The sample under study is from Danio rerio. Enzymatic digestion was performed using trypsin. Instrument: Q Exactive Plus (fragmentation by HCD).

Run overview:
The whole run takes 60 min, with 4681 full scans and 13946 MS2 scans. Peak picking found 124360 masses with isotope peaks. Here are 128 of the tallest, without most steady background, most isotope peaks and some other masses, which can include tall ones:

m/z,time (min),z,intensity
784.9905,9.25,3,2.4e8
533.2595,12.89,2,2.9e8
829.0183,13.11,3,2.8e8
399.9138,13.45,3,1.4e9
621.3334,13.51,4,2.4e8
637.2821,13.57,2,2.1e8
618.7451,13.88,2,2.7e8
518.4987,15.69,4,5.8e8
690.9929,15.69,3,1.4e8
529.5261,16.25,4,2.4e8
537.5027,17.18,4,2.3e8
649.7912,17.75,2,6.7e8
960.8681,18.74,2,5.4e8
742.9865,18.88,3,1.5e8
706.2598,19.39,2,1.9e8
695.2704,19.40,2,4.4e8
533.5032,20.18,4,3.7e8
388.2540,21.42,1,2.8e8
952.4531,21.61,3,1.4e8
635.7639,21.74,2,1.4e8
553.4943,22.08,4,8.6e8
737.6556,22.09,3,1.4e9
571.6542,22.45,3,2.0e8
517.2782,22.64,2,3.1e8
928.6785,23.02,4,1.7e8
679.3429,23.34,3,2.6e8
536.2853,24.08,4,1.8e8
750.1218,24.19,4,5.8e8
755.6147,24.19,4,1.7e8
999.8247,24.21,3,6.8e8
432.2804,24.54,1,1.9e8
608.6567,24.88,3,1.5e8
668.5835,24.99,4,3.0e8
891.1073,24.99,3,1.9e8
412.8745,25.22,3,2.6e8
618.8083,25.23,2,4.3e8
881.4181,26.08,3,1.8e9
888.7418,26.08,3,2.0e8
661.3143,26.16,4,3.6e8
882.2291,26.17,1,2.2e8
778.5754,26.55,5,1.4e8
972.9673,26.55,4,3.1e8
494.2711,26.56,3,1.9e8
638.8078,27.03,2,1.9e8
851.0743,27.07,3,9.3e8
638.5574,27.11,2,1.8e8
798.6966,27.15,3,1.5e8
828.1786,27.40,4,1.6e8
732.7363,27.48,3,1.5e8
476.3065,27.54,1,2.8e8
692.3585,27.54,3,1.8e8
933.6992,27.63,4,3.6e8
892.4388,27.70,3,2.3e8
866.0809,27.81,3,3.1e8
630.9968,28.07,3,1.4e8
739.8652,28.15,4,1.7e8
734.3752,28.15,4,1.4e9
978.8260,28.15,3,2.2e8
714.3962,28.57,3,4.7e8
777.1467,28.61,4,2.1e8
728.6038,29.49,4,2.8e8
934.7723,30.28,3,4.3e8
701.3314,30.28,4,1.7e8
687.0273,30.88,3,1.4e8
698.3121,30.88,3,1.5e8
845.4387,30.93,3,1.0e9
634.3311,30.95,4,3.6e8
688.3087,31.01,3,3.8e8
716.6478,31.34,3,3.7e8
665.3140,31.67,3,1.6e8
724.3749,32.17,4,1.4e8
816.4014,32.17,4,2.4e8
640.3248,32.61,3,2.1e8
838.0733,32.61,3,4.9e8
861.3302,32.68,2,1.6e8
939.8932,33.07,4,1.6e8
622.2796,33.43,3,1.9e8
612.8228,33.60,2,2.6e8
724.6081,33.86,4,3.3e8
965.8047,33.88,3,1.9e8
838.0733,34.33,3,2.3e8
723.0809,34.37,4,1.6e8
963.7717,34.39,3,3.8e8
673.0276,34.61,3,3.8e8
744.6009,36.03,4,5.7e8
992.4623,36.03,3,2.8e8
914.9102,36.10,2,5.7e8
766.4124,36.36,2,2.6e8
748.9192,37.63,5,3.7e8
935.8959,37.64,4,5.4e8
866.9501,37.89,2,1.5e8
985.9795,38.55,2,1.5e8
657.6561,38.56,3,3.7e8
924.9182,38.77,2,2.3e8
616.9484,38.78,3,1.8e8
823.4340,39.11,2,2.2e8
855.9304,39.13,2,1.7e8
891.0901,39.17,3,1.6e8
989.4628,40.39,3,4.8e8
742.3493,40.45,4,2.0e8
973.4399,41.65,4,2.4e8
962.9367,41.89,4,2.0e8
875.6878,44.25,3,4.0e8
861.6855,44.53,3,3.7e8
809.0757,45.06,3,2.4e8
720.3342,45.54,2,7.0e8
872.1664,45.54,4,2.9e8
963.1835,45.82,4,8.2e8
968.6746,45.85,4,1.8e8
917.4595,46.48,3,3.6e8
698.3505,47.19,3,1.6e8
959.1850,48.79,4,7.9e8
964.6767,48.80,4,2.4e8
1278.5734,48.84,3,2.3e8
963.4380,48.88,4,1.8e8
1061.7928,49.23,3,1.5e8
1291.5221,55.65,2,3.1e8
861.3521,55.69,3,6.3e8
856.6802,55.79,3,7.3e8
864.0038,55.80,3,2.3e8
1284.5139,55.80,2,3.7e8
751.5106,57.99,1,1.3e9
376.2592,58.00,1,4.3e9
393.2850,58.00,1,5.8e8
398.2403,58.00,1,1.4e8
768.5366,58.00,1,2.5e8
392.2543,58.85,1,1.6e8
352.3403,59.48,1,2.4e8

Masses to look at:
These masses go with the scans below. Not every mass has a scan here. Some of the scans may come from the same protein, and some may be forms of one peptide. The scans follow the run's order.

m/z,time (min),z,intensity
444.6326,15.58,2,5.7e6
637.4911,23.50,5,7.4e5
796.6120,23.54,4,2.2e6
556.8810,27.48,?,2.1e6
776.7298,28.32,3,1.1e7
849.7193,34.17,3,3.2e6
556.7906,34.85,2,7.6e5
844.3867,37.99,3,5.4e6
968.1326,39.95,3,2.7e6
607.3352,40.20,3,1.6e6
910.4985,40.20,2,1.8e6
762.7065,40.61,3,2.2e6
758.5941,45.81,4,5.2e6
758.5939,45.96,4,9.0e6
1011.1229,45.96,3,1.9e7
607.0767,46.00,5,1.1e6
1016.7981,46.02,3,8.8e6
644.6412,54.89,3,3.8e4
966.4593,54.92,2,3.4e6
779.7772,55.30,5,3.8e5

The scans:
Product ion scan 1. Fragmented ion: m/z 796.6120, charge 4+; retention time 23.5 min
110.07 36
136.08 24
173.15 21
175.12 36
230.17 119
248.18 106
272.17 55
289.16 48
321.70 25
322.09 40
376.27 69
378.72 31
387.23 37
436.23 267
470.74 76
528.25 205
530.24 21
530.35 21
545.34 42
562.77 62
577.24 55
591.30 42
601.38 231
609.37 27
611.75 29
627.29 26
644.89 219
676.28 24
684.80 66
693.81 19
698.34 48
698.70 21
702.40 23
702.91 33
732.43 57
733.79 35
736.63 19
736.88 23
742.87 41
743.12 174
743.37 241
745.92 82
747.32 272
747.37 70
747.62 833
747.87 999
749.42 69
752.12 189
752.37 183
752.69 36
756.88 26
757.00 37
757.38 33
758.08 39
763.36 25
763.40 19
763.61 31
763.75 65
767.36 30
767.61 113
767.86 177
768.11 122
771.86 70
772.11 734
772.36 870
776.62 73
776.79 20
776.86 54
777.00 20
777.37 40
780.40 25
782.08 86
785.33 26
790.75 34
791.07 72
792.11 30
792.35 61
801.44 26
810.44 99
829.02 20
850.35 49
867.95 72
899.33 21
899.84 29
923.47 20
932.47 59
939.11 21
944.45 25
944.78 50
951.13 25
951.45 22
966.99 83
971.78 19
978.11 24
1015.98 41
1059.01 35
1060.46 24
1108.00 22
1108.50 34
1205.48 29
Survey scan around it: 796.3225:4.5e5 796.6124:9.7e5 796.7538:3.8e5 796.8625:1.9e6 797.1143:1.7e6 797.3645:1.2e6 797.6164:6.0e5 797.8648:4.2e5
Interpreted peaks: y1+ +K(tmt) (376.27), y3+ +PQ (601.38), y4+ +M (732.43), y5++ +K(tmt) (545.34), y6++ +Q (609.37), y7++ +A (644.89), y8++ +D (702.40), y9++ +S (745.92), y10++ +E (810.44), y11++ +D (867.95), y12++ +E (932.47), y13++ +S(ph) (1015.98), b3++ +(tmt)-RQQ (321.70), b4++ +N (378.72), b5++ +D (436.23), b7++ +S(ph)D (577.24), y10-H2O++ (801.44), y12-H2O++ (923.47), y13-H3PO4++ (966.99), y15-H3PO4++ (1108.00), b6-H3PO4++ (470.74), b7-H3PO4++ (528.25), b8-H3PO4++ (611.75), b9-H3PO4++ (676.28), b10-H3PO4++ (733.79), b13-H3PO4++ (899.33), parent-H3PO4++++ (772.11), parent-H2O++++ (792.11), parent-NH3++++ (792.35), whole tag (230.17), y8++ isotope (702.91), parent-H3PO4++++ isotope (772.36), b13-H3PO4++ isotope (899.84), y15-H3PO4++ isotope (1108.50)
Interpretation: (tmt)-RQQNDS(ph)DS(ph)EDESDAQK(tmt)MPQK(tmt), probability 99%
Source protein: H/ACA ribonucleoprotein complex non-core subunit NAF1 (naf1, F1QXL6)

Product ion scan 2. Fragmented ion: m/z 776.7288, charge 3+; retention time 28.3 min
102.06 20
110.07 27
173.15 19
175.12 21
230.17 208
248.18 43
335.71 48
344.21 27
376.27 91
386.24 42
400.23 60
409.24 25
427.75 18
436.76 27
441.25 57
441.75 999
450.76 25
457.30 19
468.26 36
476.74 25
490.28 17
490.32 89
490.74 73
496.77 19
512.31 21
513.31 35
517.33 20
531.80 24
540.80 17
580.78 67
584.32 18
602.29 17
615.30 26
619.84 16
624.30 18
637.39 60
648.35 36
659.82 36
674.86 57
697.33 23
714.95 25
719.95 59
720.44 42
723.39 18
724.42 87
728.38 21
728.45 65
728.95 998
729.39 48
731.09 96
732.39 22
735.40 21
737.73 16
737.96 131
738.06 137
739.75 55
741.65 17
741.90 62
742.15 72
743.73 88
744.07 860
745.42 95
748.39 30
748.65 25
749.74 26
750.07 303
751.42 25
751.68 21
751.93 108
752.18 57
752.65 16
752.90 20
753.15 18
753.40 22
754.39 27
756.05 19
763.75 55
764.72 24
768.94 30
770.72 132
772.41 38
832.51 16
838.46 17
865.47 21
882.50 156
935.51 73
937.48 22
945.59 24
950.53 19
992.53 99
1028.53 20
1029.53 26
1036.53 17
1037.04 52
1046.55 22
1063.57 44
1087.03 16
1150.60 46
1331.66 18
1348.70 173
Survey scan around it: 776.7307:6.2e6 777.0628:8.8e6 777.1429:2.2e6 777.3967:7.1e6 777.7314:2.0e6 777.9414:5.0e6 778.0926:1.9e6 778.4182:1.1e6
Interpreted peaks: y1+ +K(tmt) (376.27), y2+ +N (490.32), y3+ +F (637.39), y4+ +S (724.42), y5+ +N (838.46), y6+ +P (935.51), y6++ (468.26), y7+ +G (992.53), y7++ (496.77), y8+ +A (1063.57), y9+ +S (1150.60), y11+ +PT (1348.70), y11++ (674.86), b1+ +(tmt)-N (344.21), b2+ +I (457.30), b4++ +GR (335.71), b5++ +E (400.23), b6++ +T(ph) (490.74), b11++ (697.33), y8-NH3+ (1046.55), y11-NH3+ (1331.66), b6-H3PO4+ (882.50), b6-H3PO4++ (441.75), b7-H3PO4++ (490.28), b8-H3PO4++ (540.80), b8-H2O++ (580.78), b9-H3PO4++ (584.32), b9-H2O++ (624.30), b10-H3PO4++ (619.84), b10-H2O++ (659.82), b11-H3PO4++ (648.35), parent-H3PO4+++ (744.07), parent-H2O+++ (770.72), imm. E (102.06), whole tag (230.17)
Interpretation: (tmt)-NIGRET(ph)PTSAGPNSFNK(tmt), probability 99%
Source protein: PEST proteolytic signal-containing nuclear protein (pcnp, B8JKI0)

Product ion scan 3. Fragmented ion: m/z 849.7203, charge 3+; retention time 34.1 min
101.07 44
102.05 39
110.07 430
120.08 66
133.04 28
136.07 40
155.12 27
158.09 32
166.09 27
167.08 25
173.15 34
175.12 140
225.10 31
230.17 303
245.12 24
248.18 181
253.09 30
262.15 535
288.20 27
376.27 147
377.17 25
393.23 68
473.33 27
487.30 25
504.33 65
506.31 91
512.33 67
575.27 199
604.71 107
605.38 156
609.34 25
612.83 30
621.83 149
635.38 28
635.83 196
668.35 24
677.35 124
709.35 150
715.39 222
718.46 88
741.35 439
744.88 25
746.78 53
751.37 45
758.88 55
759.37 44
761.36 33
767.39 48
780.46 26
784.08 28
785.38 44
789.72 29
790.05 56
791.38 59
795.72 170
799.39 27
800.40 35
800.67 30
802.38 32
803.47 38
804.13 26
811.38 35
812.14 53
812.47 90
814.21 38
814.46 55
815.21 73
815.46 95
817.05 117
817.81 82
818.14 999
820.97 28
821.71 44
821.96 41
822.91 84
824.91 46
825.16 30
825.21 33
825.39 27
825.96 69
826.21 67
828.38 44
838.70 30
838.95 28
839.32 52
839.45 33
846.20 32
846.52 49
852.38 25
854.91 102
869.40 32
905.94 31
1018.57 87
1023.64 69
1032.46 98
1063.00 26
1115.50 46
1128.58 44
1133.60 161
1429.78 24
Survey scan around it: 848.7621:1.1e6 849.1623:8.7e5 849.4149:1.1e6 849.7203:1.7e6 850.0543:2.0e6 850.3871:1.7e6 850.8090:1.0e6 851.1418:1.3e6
Interpreted peaks: y1+ +R (175.12), y2+ +S (262.15), y3+ +D (377.17), y5+ +PT (575.27), y7+ +PS(ph) (839.32), b1+ +(tmt)-Y (393.23), b2+ +L (506.31), b3+ +V (605.38), b4+ +I (718.46), b5+ +Q (846.52), b7+ +GD (1018.57), b8+ +D (1133.60), b9++ +H (635.83), b10++ +M(ox) (709.35), b12++ +YQ (854.91), y1-NH3+ (158.09), y2-NH3+ (245.12), y7-H3PO4+ (741.35), y8-H3PO4+ (869.40), y9-H3PO4+ (1032.46), parent-H3PO4+++ (817.05), parent-CH4SO+++ (828.38), imm. Q (101.07), imm. H (110.07), imm. Y (136.07), whole tag (230.17)
Interpretation: (tmt)-YLVIQGDDHM(ox)YQPS(ph)PTDSR, probability 99%
Source protein: Melanoma receptor tyrosine-protein kinase-like (LOC101884366, A0AC58IS71)

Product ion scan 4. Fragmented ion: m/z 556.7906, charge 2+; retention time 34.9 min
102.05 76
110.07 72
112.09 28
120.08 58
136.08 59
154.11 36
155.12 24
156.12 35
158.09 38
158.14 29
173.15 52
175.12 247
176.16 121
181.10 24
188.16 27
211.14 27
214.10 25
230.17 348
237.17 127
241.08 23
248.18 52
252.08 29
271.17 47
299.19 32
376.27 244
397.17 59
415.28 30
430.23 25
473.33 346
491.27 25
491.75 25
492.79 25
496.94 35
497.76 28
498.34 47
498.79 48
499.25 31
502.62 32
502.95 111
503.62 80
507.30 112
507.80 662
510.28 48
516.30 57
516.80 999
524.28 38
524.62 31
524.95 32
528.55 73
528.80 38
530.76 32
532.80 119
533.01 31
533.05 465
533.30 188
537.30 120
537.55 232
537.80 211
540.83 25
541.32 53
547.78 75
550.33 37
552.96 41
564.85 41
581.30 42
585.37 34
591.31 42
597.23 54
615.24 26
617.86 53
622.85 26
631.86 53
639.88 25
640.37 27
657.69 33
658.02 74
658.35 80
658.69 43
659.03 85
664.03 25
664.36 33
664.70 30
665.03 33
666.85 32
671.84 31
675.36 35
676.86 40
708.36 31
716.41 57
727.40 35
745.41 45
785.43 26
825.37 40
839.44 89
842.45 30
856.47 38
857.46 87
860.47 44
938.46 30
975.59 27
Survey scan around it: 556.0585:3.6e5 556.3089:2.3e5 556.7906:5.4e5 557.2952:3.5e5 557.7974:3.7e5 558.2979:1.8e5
Interpreted peaks: y1+ +R (175.12), y4+ +PLL (498.34), y5+ +S (585.37), y6+ +M (716.41), b1+ +(tmt)-S(ph) (397.17), b3+ +MS (615.24), b5+ +PL (825.37), b6+ +L (938.46), y1-NH3+ (158.09), y2-NH3+ (271.17), b2-H3PO4+ (430.23), b3-H2O+ (597.23), b5-H3PO4+ (727.40), parent-H3PO4++ (507.80), parent-H2O++ (547.78), imm. R-NH3 (112.09), whole tag (230.17)
Interpretation: (tmt)-S(ph)MSPLLR, probability 99%
Source protein: Integrator complex subunit 6 (ints6l, Q7SYD9)

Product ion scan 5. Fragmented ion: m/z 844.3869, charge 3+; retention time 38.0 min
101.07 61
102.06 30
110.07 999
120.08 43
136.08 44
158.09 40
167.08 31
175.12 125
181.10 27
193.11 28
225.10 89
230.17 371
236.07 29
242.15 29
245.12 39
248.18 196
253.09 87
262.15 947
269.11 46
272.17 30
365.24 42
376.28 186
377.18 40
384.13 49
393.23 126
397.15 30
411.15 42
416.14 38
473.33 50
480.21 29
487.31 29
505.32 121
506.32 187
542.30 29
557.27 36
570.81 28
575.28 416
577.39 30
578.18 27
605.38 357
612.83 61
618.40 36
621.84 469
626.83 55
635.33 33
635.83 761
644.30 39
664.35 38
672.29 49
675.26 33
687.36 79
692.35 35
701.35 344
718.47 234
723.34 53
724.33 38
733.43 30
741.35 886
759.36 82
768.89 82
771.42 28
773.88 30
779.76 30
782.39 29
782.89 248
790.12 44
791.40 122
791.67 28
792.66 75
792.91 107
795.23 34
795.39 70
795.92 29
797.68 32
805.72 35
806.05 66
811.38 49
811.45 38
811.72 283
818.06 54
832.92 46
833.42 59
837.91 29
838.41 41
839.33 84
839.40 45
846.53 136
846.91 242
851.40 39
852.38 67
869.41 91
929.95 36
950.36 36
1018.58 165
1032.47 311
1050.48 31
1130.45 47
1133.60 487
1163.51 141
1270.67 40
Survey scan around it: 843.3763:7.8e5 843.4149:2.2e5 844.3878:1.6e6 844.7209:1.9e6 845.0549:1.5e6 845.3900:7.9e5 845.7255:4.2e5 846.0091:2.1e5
Relative to scan 3, this peptide measures about 16.00 Da lighter. Shared peaks include that scan's b7+, b8+, b9++, y1+, y2+, y3+, y5+ and y7+. Moved by the same mass, divided by the ion's charge: scan 3's b10++ to 701.35, b12++ to 846.91.
Interpreted peaks: y1+ +R (175.12), y2+ +S (262.15), y3+ +D (377.18), y5+ +PT (575.28), y7+ +PS(ph) (839.33), y9+ +YQ (1130.45), b1+ +(tmt)-Y (393.23), b2+ +L (506.32), b3+ +V (605.38), b4+ +I (718.47), b5+ +Q (846.53), b7+ +GD (1018.58), b8+ +D (1133.60), b9+ +H (1270.67), b9++ (635.83), b10++ +M (701.35), b11++ +Y (782.89), b12++ +Q (846.91), y1-NH3+ (158.09), y2-NH3+ (245.12), y5-H2O+ (557.27), y6-H3PO4+ (644.30), y7-H3PO4+ (741.35), y8-H3PO4+ (869.41), y8-NH3+ (950.36), y9-H3PO4+ (1032.47), y10-H3PO4+ (1163.51), b9-H2O++ (626.83), b10-H2O++ (692.35), b11-H2O++ (773.88), b12-H2O++ (837.91), b12-NH3++ (838.41), b14-H3PO4++ (929.95), a1+ (365.24), a3+ (577.39), parent-H3PO4+++ (811.72), DH-CO internal (225.10), IQ internal (242.15), DH internal (253.09), HM internal (269.11), DHM internal (384.13), QGDD internal (416.14), PS(ph)PTD internal (578.18), imm. Q (101.07), imm. H (110.07), imm. Y (136.08), whole tag (230.17)
Interpretation: (tmt)-YLVIQGDDHMYQPS(ph)PTDSR, probability 99%
Source protein: Melanoma receptor tyrosine-protein kinase-like (LOC101884366, A0AC58IS71)

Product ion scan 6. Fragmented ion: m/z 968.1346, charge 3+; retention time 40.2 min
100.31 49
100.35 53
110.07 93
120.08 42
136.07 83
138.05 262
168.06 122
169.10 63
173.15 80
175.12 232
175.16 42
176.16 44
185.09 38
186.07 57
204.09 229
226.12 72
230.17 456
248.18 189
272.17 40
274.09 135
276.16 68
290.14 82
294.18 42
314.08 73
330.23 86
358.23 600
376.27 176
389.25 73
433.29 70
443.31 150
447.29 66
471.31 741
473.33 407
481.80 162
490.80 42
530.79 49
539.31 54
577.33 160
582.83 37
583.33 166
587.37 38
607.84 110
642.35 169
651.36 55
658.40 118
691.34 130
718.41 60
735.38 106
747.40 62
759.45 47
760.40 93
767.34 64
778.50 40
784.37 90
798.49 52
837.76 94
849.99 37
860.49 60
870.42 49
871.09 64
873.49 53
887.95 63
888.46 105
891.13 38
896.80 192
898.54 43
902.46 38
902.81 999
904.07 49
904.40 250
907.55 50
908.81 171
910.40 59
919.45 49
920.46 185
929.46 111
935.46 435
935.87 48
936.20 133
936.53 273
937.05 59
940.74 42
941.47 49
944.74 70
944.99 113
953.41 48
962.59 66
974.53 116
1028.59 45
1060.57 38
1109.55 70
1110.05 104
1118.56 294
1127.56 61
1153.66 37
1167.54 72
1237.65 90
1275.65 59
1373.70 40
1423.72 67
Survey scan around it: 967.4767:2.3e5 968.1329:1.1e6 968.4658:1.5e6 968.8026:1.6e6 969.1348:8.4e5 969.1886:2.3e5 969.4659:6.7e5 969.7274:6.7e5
Interpreted peaks: y1+ +R (175.12), y2+ +T (276.16), y3+ +L (389.25), y5++ +FK(tmt) (447.29), y6+ +S(ph) (1060.57), y6++ (530.79), b1+ +(tmt)-Q (358.23), b2+ +I (471.31), b5+ +PPL (778.50), b9+ (1237.65), b11+ +AD (1423.72), y6-H3PO4+ (962.59), y6-H3PO4++ (481.80), y7-H3PO4++ (539.31), y8-H3PO4++ (607.84), y9-H3PO4++ (691.34), y11-H3PO4++ (784.37), y18-H3PO4++ (1167.54), a1+ (330.23), a2+ (443.31), parent-H3PO4+++ (935.46), imm. H (110.07), imm. F (120.08), whole tag (230.17)
Interpretation: (tmt)-QIPPLENTDADS(ph)HDS(ph)FK(tmt)LTR, probability 99%
Source protein: Ras-related protein Rab-31 isoform X1 (rab31, A0A8N7UW24)

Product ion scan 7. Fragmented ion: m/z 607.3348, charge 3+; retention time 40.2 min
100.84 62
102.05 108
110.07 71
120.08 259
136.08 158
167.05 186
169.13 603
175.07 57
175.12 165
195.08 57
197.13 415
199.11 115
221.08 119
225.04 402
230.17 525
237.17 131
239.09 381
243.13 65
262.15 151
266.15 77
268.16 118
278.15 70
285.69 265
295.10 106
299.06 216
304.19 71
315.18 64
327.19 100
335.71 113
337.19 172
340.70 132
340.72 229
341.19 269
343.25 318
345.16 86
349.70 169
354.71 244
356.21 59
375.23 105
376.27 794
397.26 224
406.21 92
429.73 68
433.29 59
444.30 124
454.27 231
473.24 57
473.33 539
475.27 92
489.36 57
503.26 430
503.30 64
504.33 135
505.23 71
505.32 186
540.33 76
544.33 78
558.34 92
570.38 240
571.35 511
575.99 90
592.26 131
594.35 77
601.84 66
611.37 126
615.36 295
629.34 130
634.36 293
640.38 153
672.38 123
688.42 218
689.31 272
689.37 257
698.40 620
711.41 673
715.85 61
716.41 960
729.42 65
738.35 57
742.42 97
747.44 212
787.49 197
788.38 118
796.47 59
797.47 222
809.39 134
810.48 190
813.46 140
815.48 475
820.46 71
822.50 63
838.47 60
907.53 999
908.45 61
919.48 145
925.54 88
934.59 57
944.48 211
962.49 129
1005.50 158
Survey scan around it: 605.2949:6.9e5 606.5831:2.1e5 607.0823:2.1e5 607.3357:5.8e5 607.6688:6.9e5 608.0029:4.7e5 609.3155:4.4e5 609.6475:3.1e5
Interpreted peaks: y1+ +R (175.12), y2+ +S (262.15), y3+ +L (375.23), y5+ +PV (571.35), y6+ +S(ph) (738.35), y7+ +A (809.39), y8+ +V (908.45), y9+ +P (1005.50), y9++ (503.26), b1+ +(tmt)-L (343.25), b2+ +T (444.30), b3+ +N (558.34), b4+ +G (615.36), b5+ +T (716.41), b6+ +V (815.48), y6-H3PO4+ (640.38), y7-H3PO4+ (711.41), y7-H3PO4++ (356.21), y8-H3PO4+ (810.48), y9-H3PO4+ (907.53), y9-H3PO4++ (454.27), b3-H2O+ (540.33), b5-H2O+ (698.40), b6-H2O+ (797.47), a5+ (688.42), a6+ (787.49), PVA internal (268.16), whole tag (230.17)
Interpretation: (tmt)-LTNGTVPVAS(ph)PVLSR, probability 99%
Source protein: Drebrin (dbn1, A0A8M3ALR8)

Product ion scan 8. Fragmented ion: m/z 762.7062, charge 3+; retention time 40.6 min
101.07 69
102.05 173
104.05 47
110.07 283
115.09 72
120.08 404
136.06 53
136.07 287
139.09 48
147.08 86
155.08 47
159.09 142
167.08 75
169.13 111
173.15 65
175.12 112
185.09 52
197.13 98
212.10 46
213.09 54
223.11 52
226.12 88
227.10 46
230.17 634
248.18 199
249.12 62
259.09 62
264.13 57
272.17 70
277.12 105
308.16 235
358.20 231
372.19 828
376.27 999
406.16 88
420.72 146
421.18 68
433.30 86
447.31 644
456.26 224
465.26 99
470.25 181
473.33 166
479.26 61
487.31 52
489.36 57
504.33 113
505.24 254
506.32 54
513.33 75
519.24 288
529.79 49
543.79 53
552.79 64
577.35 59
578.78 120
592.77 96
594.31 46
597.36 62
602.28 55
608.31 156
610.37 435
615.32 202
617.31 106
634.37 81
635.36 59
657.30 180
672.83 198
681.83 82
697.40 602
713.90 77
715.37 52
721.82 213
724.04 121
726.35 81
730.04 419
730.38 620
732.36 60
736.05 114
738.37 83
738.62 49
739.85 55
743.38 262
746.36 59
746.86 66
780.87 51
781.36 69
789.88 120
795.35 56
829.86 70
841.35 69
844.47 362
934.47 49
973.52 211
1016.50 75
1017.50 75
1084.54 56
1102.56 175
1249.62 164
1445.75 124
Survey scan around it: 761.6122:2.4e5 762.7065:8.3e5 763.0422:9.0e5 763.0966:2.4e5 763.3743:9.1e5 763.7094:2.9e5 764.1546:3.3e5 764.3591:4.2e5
Interpreted peaks: y1+ +K(tmt) (376.27), y2+ +A (447.31), y3+ +Y (610.37), y4+ +S (697.40), y5+ +F (844.47), y6+ +E (973.52), y7+ +E (1102.56), y8+ +F (1249.62), y10+ +PV (1445.75), b4+ (841.35), b4++ (421.18), b6++ +PV (519.24), b7++ +F (592.77), b8++ +E (657.30), b9++ +E (721.82), b10++ +F (795.35), y7-H2O+ (1084.54), b3-H3PO4+ (615.32), b3-H3PO4++ (308.16), b4-H3PO4+ (743.38), b4-H3PO4++ (372.19), b5-H3PO4++ (420.72), b6-H3PO4++ (470.25), b7-H3PO4++ (543.79), b8-H3PO4++ (608.31), b9-H3PO4++ (672.83), b10-H3PO4++ (746.36), b11-H3PO4++ (789.88), b11-H2O++ (829.86), parent-H3PO4+++ (730.04), PV-CO internal (169.13), PV internal (197.13), QP internal (226.12), FE-CO internal (249.12), EE internal (259.09), FE internal (277.12), FEE internal (406.16), PVFEE internal (602.28), imm. Q (101.07), imm. E (102.05), imm. F (120.08), imm. Y (136.07), whole tag (230.17), parent-H3PO4+++ isotope (730.38), b10-H3PO4++ isotope (746.86)
Interpretation: (tmt)-RC(cam)S(ph)QPVFEEFSYAK(tmt), probability 99%
Source protein: T cell activation RhoGTPase activating protein b isoform 1 (tagapb, A0AB13A7S8)

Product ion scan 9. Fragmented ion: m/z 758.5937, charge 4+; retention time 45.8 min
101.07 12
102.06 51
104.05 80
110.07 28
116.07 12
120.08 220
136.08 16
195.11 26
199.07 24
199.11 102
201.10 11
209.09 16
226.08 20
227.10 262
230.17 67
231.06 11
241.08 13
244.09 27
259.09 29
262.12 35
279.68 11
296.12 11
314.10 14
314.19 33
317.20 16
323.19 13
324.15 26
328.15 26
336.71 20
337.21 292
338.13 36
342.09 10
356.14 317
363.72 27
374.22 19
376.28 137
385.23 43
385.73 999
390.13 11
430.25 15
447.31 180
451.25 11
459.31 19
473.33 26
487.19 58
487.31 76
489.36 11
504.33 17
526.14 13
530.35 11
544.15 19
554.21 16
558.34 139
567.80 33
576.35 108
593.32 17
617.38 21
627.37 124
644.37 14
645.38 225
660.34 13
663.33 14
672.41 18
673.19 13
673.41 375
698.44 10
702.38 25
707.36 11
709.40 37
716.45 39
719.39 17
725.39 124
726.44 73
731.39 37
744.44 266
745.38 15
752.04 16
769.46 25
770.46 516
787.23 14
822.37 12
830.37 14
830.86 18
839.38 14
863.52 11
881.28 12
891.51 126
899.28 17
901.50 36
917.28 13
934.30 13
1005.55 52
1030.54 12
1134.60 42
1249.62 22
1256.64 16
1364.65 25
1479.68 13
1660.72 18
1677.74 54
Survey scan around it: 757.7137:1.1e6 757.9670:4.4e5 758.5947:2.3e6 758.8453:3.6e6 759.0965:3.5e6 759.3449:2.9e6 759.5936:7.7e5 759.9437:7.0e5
Interpreted peaks: y1+ +K(tmt) (376.28), y2+ +A (447.31), y3+ +E (576.35), y4+ +P (673.41), y4++ (337.21), y5+ +P (770.46), y5++ (385.73), y6+ +M (901.50), y6++ (451.25), y7+ +E (1030.54), y9+ +PE (1256.64), b1+ +(tmt)-S (317.20), b2+ +G (374.22), b3+ +L (487.31), b4+ +A (558.34), b5+ +S (645.38), b6+ +V (744.44), b7+ +F (891.51), b8+ +N (1005.55), b9+ +E (1134.60), b10+ +D (1249.62), b11+ +D (1364.65), b12+ +D (1479.68), y3-H2O++ (279.68), b5-H2O+ (627.37), b6-H2O+ (726.44), b14-H3PO4+ (1677.74), a3+ (459.31), a4+ (530.35), a5+ (617.38), a6+ (716.45), a7+ (863.52), PP internal (195.11), EP-CO internal (199.11), EP-H2O internal (209.09), NE-H2O internal (226.08), EP internal (227.10), DD internal (231.06), EE-H2O internal (241.08), NE internal (244.09), EE internal (259.09), FN internal (262.12), PPE internal (324.15), EPE-H2O internal (338.13), EPE internal (356.14), EEM internal (390.13), PEEM internal (487.19), imm. E (102.06), imm. M (104.05), imm. F (120.08), whole tag (230.17)
Interpretation: (tmt)-SGLASVFNEDDDS(ph)EPEEMPPEAK(tmt), probability 99%
Source protein: PEST proteolytic signal-containing nuclear protein (pcnp, B8JKI0)

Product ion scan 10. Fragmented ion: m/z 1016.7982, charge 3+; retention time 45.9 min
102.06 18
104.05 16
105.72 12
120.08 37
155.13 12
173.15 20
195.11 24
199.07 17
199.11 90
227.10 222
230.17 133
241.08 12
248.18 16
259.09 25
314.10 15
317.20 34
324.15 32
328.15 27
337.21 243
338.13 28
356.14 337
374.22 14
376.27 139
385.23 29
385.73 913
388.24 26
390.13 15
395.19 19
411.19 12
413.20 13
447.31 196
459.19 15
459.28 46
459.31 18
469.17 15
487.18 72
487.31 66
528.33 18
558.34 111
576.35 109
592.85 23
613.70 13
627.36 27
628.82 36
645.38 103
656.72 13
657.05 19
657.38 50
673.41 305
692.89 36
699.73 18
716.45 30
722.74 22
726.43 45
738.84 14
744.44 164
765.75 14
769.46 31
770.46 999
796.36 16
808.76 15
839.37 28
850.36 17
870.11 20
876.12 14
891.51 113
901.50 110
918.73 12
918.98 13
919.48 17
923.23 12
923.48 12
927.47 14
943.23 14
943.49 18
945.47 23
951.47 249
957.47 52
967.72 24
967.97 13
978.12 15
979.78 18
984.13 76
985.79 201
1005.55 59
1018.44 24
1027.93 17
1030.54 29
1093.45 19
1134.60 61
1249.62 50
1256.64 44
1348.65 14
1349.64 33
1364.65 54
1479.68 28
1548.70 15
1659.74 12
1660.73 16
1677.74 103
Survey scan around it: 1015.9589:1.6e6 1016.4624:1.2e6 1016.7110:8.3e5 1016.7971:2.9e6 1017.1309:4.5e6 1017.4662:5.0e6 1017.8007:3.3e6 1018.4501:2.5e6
Interpreted peaks: y1+ +K(tmt) (376.27), y2+ +A (447.31), y3+ +E (576.35), y4+ +P (673.41), y4++ (337.21), y5+ +P (770.46), y5++ (385.73), y6+ +M (901.50), y7+ +E (1030.54), b1+ +(tmt)-S (317.20), b2+ +G (374.22), b3+ +L (487.31), b4+ +A (558.34), b5+ +S (645.38), b6+ +V (744.44), b7+ +F (891.51), b8+ +N (1005.55), b9+ +E (1134.60), b10+ +D (1249.62), b11+ +D (1364.65), b12+ +D (1479.68), b5-H2O+ (627.36), b6-H2O+ (726.43), b13-H3PO4+ (1548.70), b14-H3PO4+ (1677.74), a3+ (459.31), a6+ (716.45), PP internal (195.11), PE-CO internal (199.11), PE internal (227.10), EE-H2O internal (241.08), EE internal (259.09), PPE internal (324.15), EEM internal (390.13), PPEA internal (395.19), EEMP internal (487.18), imm. E (102.06), imm. M (104.05), imm. F (120.08), whole tag (230.17)
Interpretation: (tmt)-SGLASVFNEDDDS(ph)EP(ox)EEMPPEAK(tmt) as its M+1 isotope, probability 70%; or (tmt)-SGLASVFNEDDDS(ph)EPEEM(ox)PPEAK(tmt) as its M+1 isotope, probability 30%
Source protein: PEST proteolytic signal-containing nuclear protein (pcnp, B8JKI0)

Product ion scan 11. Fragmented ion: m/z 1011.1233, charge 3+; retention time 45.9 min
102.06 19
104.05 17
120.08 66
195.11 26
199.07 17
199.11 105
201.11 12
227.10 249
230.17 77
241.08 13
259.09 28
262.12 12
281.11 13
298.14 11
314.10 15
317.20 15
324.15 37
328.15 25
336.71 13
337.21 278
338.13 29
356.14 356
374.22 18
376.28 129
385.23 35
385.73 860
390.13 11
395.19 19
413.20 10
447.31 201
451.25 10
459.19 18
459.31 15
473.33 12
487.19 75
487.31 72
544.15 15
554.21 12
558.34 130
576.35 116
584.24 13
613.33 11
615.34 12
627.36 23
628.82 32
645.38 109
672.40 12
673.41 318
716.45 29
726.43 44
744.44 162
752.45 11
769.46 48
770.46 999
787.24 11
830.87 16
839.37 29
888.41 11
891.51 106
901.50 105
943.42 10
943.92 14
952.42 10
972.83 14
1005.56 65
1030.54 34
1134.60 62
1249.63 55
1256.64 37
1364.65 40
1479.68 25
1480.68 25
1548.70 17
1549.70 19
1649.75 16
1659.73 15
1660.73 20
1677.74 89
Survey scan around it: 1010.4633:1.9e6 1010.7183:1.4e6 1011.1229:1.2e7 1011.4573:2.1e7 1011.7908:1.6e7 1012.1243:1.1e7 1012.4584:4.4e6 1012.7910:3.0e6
The same neutral mass as scan 9, at another charge and at about the same time. Recurring here: that scan's y4+, y4++, y5+, y5++, y6+, y6++, y7+ and y9+.
Interpreted peaks: y1+ +K(tmt) (376.28), y2+ +A (447.31), y3+ +E (576.35), y4+ +P (673.41), y4++ (337.21), y5+ +P (770.46), y5++ (385.73), y6+ +M (901.50), y6++ (451.25), y7+ +E (1030.54), y9+ +PE (1256.64), y9++ (628.82), b1+ +(tmt)-S (317.20), b2+ +G (374.22), b3+ +L (487.31), b4+ +A (558.34), b5+ +S (645.38), b6+ +V (744.44), b7+ +F (891.51), b8+ +N (1005.56), b9+ +E (1134.60), b10+ +D (1249.63), b11+ +D (1364.65), b12+ +D (1479.68), y5-H2O+ (752.45), b5-H2O+ (627.36), b6-H2O+ (726.43), b13-H3PO4+ (1548.70), b14-H3PO4+ (1677.74), a3+ (459.31), a6+ (716.45), PP internal (195.11), EP-CO internal (199.11), EP internal (227.10), EE-H2O internal (241.08), EE internal (259.09), FN internal (262.12), PEA internal (298.14), PPE internal (324.15), EPE-H2O internal (338.13), EPE internal (356.14), EEM internal (390.13), PPEA internal (395.19), PEEM internal (487.19), PEEMP internal (584.24), imm. E (102.06), imm. M (104.05), imm. F (120.08), whole tag (230.17), b12+ isotope (1480.68), b13-H3PO4+ isotope (1549.70)
Interpretation: (tmt)-SGLASVFNEDDDS(ph)EPEEMPPEAK(tmt), probability 99%
Source protein: PEST proteolytic signal-containing nuclear protein (pcnp, B8JKI0)

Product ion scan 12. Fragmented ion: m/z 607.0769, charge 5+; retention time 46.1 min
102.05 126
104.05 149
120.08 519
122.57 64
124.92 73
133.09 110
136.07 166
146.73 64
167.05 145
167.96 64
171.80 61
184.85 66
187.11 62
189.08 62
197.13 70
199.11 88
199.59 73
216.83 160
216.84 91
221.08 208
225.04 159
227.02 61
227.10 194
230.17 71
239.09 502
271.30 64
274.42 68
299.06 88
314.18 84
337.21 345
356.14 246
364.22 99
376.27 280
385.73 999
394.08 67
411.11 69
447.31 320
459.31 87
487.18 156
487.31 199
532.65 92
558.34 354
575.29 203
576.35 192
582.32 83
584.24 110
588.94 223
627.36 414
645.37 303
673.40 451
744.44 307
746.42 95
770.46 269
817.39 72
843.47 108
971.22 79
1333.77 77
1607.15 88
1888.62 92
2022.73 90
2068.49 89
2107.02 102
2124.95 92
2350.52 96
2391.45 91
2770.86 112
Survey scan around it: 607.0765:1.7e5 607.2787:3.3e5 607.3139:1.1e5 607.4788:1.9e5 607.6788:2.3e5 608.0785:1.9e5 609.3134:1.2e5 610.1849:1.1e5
Same neutral mass as scan 11, at another charge and at about the same time. Shared peaks include scan 11's b6+, y1+, y2+, y3+, y4+, y4++, y5+ and y5++.
Interpreted peaks: y1+ +K(tmt) (376.27), y2+ +A (447.31), y3+ +E (576.35), y4+ +P (673.40), y4++ (337.21), y5+ +P (770.46), y5++ (385.73), b3+ +(tmt)-SGL (487.31), b4+ +A (558.34), b5+ +S (645.37), b6+ +V (744.44), b5-H2O+ (627.36), a3+ (459.31), SV internal (187.11), EP-CO internal (199.11), EP internal (227.10), EPE internal (356.14), PEEM internal (487.18), PEEMP internal (584.24), imm. E (102.05), imm. M (104.05), imm. F (120.08), whole tag (230.17)
Interpretation: (tmt)-SGLASVFNEDDDS(ph)EPEEMPPEAK(tmt), probability 90%
Source protein: PEST proteolytic signal-containing nuclear protein (pcnp, B8JKI0)

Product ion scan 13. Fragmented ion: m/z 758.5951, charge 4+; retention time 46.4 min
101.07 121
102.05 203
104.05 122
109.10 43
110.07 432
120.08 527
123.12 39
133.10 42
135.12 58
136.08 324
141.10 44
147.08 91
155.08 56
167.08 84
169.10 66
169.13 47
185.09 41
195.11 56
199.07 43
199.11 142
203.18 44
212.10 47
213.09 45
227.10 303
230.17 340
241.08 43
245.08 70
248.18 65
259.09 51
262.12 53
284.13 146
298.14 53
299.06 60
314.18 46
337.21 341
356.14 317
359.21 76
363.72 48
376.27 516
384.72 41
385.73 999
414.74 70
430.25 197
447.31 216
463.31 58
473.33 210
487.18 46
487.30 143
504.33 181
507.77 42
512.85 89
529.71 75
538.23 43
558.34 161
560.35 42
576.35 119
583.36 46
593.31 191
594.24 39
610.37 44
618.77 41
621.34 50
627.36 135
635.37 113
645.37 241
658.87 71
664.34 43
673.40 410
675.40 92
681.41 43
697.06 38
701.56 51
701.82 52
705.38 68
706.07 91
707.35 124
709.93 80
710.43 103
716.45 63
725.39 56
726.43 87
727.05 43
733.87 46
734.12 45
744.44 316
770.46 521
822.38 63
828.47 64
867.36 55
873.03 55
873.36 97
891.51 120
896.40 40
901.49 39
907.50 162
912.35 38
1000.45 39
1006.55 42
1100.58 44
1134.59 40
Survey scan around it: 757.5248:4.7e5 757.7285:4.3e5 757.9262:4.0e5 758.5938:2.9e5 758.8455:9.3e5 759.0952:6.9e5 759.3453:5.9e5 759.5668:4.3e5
The same neutral mass as scan 12, in a different charge state and at about the same time. The peaks in common include that scan's b6+, y1+, y2+, y3+, y4+, y4++, y5+ and y5++.
Interpreted peaks: y1+ +K(tmt) (376.27), y2+ +A (447.31), y3+ +E (576.35), y4+ +P (673.40), y4++ (337.21), y5+ +P (770.46), y5++ (385.73), y6+ +M (901.49), b3+ +(tmt)-SGL (487.30), b4+ +A (558.34), b5+ +S (645.37), b6+ +V (744.44), b7+ +F (891.51), b9+ +NE (1134.59), b5-H2O+ (627.36), b6-H2O+ (726.43), PP internal (195.11), EP-CO internal (199.11), EP internal (227.10), EE-H2O internal (241.08), ED internal (245.08), EE internal (259.09), FN internal (262.12), PEA internal (298.14), EPE internal (356.14), PEEM internal (487.18), imm. E (102.05), imm. M (104.05), imm. F (120.08), whole tag (230.17)
Interpretation: (tmt)-SGLASVFNEDDDS(ph)EPEEMPPEAK(tmt), probability 99%
Source protein: PEST proteolytic signal-containing nuclear protein (pcnp, B8JKI0)

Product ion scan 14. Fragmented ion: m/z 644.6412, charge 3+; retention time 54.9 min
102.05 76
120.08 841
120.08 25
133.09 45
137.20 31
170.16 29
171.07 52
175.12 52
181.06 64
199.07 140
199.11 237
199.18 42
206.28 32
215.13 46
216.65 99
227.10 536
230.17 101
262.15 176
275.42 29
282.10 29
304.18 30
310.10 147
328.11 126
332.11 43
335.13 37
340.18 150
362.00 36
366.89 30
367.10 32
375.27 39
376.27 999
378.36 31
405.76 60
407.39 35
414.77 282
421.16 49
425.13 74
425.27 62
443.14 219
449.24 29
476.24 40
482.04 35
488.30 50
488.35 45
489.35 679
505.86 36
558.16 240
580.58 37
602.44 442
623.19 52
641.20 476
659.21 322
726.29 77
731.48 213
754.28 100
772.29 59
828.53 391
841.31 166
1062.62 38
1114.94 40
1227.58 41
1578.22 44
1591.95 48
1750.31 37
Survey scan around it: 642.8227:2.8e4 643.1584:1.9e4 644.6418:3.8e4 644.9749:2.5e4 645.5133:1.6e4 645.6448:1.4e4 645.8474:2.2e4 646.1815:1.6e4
Interpreted peaks: y1+ +K(tmt) (376.27), y2+ +I (489.35), y3+ +L (602.44), y4+ +E (731.48), y5+ +P (828.53), y5++ (414.77), y6++ +F (488.30), y7+ +S (1062.62), y5-H2O++ (405.76), b2-H3PO4+ (199.07), b3-H3PO4+ (328.11), b4-H3PO4+ (443.14), b5-H3PO4+ (558.16), b6-H3PO4+ (659.21), b7-H3PO4+ (772.29), a1+ (102.05), PE-CO internal (199.11), PE internal (227.10), DDT internal (332.11), PEL internal (340.18), TISF internal (449.24), imm. F (120.08), whole tag (230.17)
Interpretation: (ac)-SS(ph)EDDTISFPELIK(tmt), probability 65%; or (ac)-S(ph)SEDDTISFPELIK(tmt), probability 35%
Source protein: Thymidine phosphorylase (tymp, A0A8M3B8W2)

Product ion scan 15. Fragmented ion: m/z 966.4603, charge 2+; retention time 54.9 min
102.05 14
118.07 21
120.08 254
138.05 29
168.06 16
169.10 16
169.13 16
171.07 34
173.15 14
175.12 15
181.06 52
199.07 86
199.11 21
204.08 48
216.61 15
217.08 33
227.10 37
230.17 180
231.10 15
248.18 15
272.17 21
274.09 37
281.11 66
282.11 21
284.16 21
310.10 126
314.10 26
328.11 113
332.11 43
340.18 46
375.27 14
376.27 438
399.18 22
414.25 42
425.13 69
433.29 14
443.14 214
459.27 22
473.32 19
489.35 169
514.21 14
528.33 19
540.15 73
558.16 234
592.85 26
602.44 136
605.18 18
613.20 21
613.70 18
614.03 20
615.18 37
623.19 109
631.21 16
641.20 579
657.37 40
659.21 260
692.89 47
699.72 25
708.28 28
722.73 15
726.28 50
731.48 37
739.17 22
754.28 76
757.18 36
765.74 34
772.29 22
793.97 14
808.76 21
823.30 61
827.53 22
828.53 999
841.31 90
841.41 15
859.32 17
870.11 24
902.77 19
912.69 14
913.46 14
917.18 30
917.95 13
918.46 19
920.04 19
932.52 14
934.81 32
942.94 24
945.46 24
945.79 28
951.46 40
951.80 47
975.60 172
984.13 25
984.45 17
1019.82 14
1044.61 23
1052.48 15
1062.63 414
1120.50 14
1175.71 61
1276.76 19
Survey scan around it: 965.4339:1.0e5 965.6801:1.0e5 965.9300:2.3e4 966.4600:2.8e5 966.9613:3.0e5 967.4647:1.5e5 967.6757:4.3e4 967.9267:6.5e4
Interpreted peaks: y1+ +K(tmt) (376.27), y2+ +I (489.35), y3+ +L (602.44), y4+ +E (731.48), y5+ +P (828.53), y6+ +F (975.60), y7+ +S (1062.63), y8+ +I (1175.71), y9+ +T (1276.76), b6+ (757.18), y7-H2O+ (1044.61), b2-H3PO4+ (199.07), b3-H3PO4+ (328.11), b4-H3PO4+ (443.14), b5-H3PO4+ (558.16), b6-H3PO4+ (659.21), b6-H2O+ (739.17), b7-H3PO4+ (772.29), b8-H3PO4+ (859.32), a1+ (102.05), PE-CO internal (199.11), DT internal (217.08), PE internal (227.10), DDT-H2O internal (314.10), DDT internal (332.11), PEL internal (340.18), imm. F (120.08), whole tag (230.17)
Interpretation: (ac)-SS(ph)EDDTISFPELIK(tmt), probability 60%; or (ac)-S(ph)SEDDTISFPELIK(tmt), probability 35%
Source protein: Thymidine phosphorylase (tymp, A0A8M3B8W2)

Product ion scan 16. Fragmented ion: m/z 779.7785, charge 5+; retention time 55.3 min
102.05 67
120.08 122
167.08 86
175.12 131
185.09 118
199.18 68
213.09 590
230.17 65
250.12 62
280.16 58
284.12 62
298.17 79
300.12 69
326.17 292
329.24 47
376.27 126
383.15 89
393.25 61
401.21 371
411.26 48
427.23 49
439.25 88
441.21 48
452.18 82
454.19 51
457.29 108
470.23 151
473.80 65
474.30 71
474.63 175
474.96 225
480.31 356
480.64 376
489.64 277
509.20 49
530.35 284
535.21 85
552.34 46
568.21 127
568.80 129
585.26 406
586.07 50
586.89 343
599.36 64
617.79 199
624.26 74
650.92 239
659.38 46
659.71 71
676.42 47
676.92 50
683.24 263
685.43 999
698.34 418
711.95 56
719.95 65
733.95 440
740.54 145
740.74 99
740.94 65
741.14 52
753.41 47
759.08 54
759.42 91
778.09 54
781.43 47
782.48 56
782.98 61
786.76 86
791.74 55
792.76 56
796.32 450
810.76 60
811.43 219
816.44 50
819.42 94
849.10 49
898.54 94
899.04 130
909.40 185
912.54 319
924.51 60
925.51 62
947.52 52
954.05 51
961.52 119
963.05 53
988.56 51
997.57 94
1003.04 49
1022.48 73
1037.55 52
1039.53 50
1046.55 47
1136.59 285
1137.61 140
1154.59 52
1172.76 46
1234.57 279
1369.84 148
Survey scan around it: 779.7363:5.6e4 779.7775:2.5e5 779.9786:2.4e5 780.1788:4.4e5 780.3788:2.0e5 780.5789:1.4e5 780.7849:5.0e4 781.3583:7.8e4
Interpreted peaks: y1+ +R (175.12), y3+ +PE (401.21), y4+ +S(ph) (568.21), y5+ +D (683.24), y6+ +L (796.32), y7+ +L (909.40), y8+ +L (1022.48), y10+ +PD (1234.57), y10++ (617.79), b1+ +(tmt)-V (329.24), b7++ (473.80), b8++ +I (530.35), b9+ +L (1172.76), b9++ (586.89), b10++ +Q (650.92), b15++ (961.52), y4-H3PO4+ (470.23), y5-H3PO4+ (585.26), y6-H3PO4+ (698.34), y7-H3PO4+ (811.43), y8-H3PO4+ (924.51), y9-H3PO4+ (1039.53), y10-H3PO4+ (1136.59), y10-H3PO4++ (568.80), b11-H3PO4+ (1369.84), b11-H3PO4++ (685.43), b12-H3PO4++ (733.95), b13-H3PO4++ (782.48), b15-H3PO4++ (912.54), b16-H3PO4++ (963.05), b16-H2O++ (1003.04), b17-H3PO4++ (1046.55), PS-H2O internal (167.08), PS internal (185.09), PD internal (213.09), APD internal (284.12), PSD internal (300.12), PDL internal (326.17), PDLL internal (439.25), LLDS(ph) internal (509.20), PDLLL internal (552.34), imm. E (102.05), whole tag (230.17), b7++ isotope (474.30), b13-H3PO4++ isotope (782.98), y8-H3PO4+ isotope (925.51)
Interpretation: (tmt)-VGPRPPLILQS(ph)PPPYTS(ph)PSDTAPDLLLDS(ph)PER, probability 65%; or (tmt)-VGPRPPLILQS(ph)PPPYTSPS(ph)DTAPDLLLDS(ph)PER, probability 15%; or (tmt)-VGPRPPLILQS(ph)PPPYT(ph)SPSDTAPDLLLDS(ph)PER, probability 15%; or (tmt)-VGPRPPLILQS(ph)PPPYTSPSDT(ph)APDLLLDS(ph)PER, probability 5%
Source protein: Nipped-B-like protein B (nipblb, F1QBY1)

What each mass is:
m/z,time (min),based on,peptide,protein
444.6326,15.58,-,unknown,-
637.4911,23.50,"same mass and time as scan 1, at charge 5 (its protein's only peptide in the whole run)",(tmt)-RQQNDS(ph)DS(ph)EDESDAQK(tmt)MPQK(tmt),naf1 (rests on one peptide)
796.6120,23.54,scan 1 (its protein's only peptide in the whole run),(tmt)-RQQNDS(ph)DS(ph)EDESDAQK(tmt)MPQK(tmt),naf1 (rests on one peptide)
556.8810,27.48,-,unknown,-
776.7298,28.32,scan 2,(tmt)-NIGRET(ph)PTSAGPNSFNK(tmt),pcnp
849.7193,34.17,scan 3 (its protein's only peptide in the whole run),(tmt)-YLVIQGDDHM(ox)YQPS(ph)PTDSR,Melanoma receptor tyrosine-protein kinase-like (A0AC58IS71) (rests on one peptide)
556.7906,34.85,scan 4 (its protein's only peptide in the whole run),(tmt)-S(ph)MSPLLR,ints6l (rests on one peptide)
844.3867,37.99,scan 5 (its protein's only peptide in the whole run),(tmt)-YLVIQGDDHMYQPS(ph)PTDSR,Melanoma receptor tyrosine-protein kinase-like (A0AC58IS71) (rests on one peptide)
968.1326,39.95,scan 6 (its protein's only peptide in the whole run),(tmt)-QIPPLENTDADS(ph)HDS(ph)FK(tmt)LTR,rab31 (rests on one peptide)
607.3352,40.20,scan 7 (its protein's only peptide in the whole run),(tmt)-LTNGTVPVAS(ph)PVLSR,dbn1 (rests on one peptide)
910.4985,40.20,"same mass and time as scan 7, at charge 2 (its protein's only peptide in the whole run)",(tmt)-LTNGTVPVAS(ph)PVLSR,dbn1 (rests on one peptide)
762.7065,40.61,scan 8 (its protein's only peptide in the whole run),(tmt)-RC(cam)S(ph)QPVFEEFSYAK(tmt),tagapb (rests on one peptide)
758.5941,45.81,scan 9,(tmt)-SGLASVFNEDDDS(ph)EPEEMPPEAK(tmt),pcnp
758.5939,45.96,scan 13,(tmt)-SGLASVFNEDDDS(ph)EPEEMPPEAK(tmt),pcnp
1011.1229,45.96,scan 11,(tmt)-SGLASVFNEDDDS(ph)EPEEMPPEAK(tmt),pcnp
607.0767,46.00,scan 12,(tmt)-SGLASVFNEDDDS(ph)EPEEMPPEAK(tmt),pcnp
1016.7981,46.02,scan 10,(tmt)-SGLASVFNEDDDS(ph)EP(ox)EEMPPEAK(tmt) as its M+1 isotope (site uncertain),pcnp
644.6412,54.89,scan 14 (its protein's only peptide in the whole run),(ac)-SS(ph)EDDTISFPELIK(tmt) (site uncertain),tymp (rests on one peptide)
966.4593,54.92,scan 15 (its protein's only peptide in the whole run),(ac)-SS(ph)EDDTISFPELIK(tmt) (site uncertain),tymp (rests on one peptide)
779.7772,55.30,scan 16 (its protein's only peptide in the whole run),(tmt)-VGPRPPLILQS(ph)PPPYTS(ph)PSDTAPDLLLDS(ph)PER (site uncertain),nipblb (rests on one peptide)

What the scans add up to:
- Scans 2, 9, 10, 11, 12 and 13: 2 peptides of PEST proteolytic signal-containing nuclear protein (pcnp, B8JKI0). These scans cover residues 108-130 and 135-151 of its 173 residues.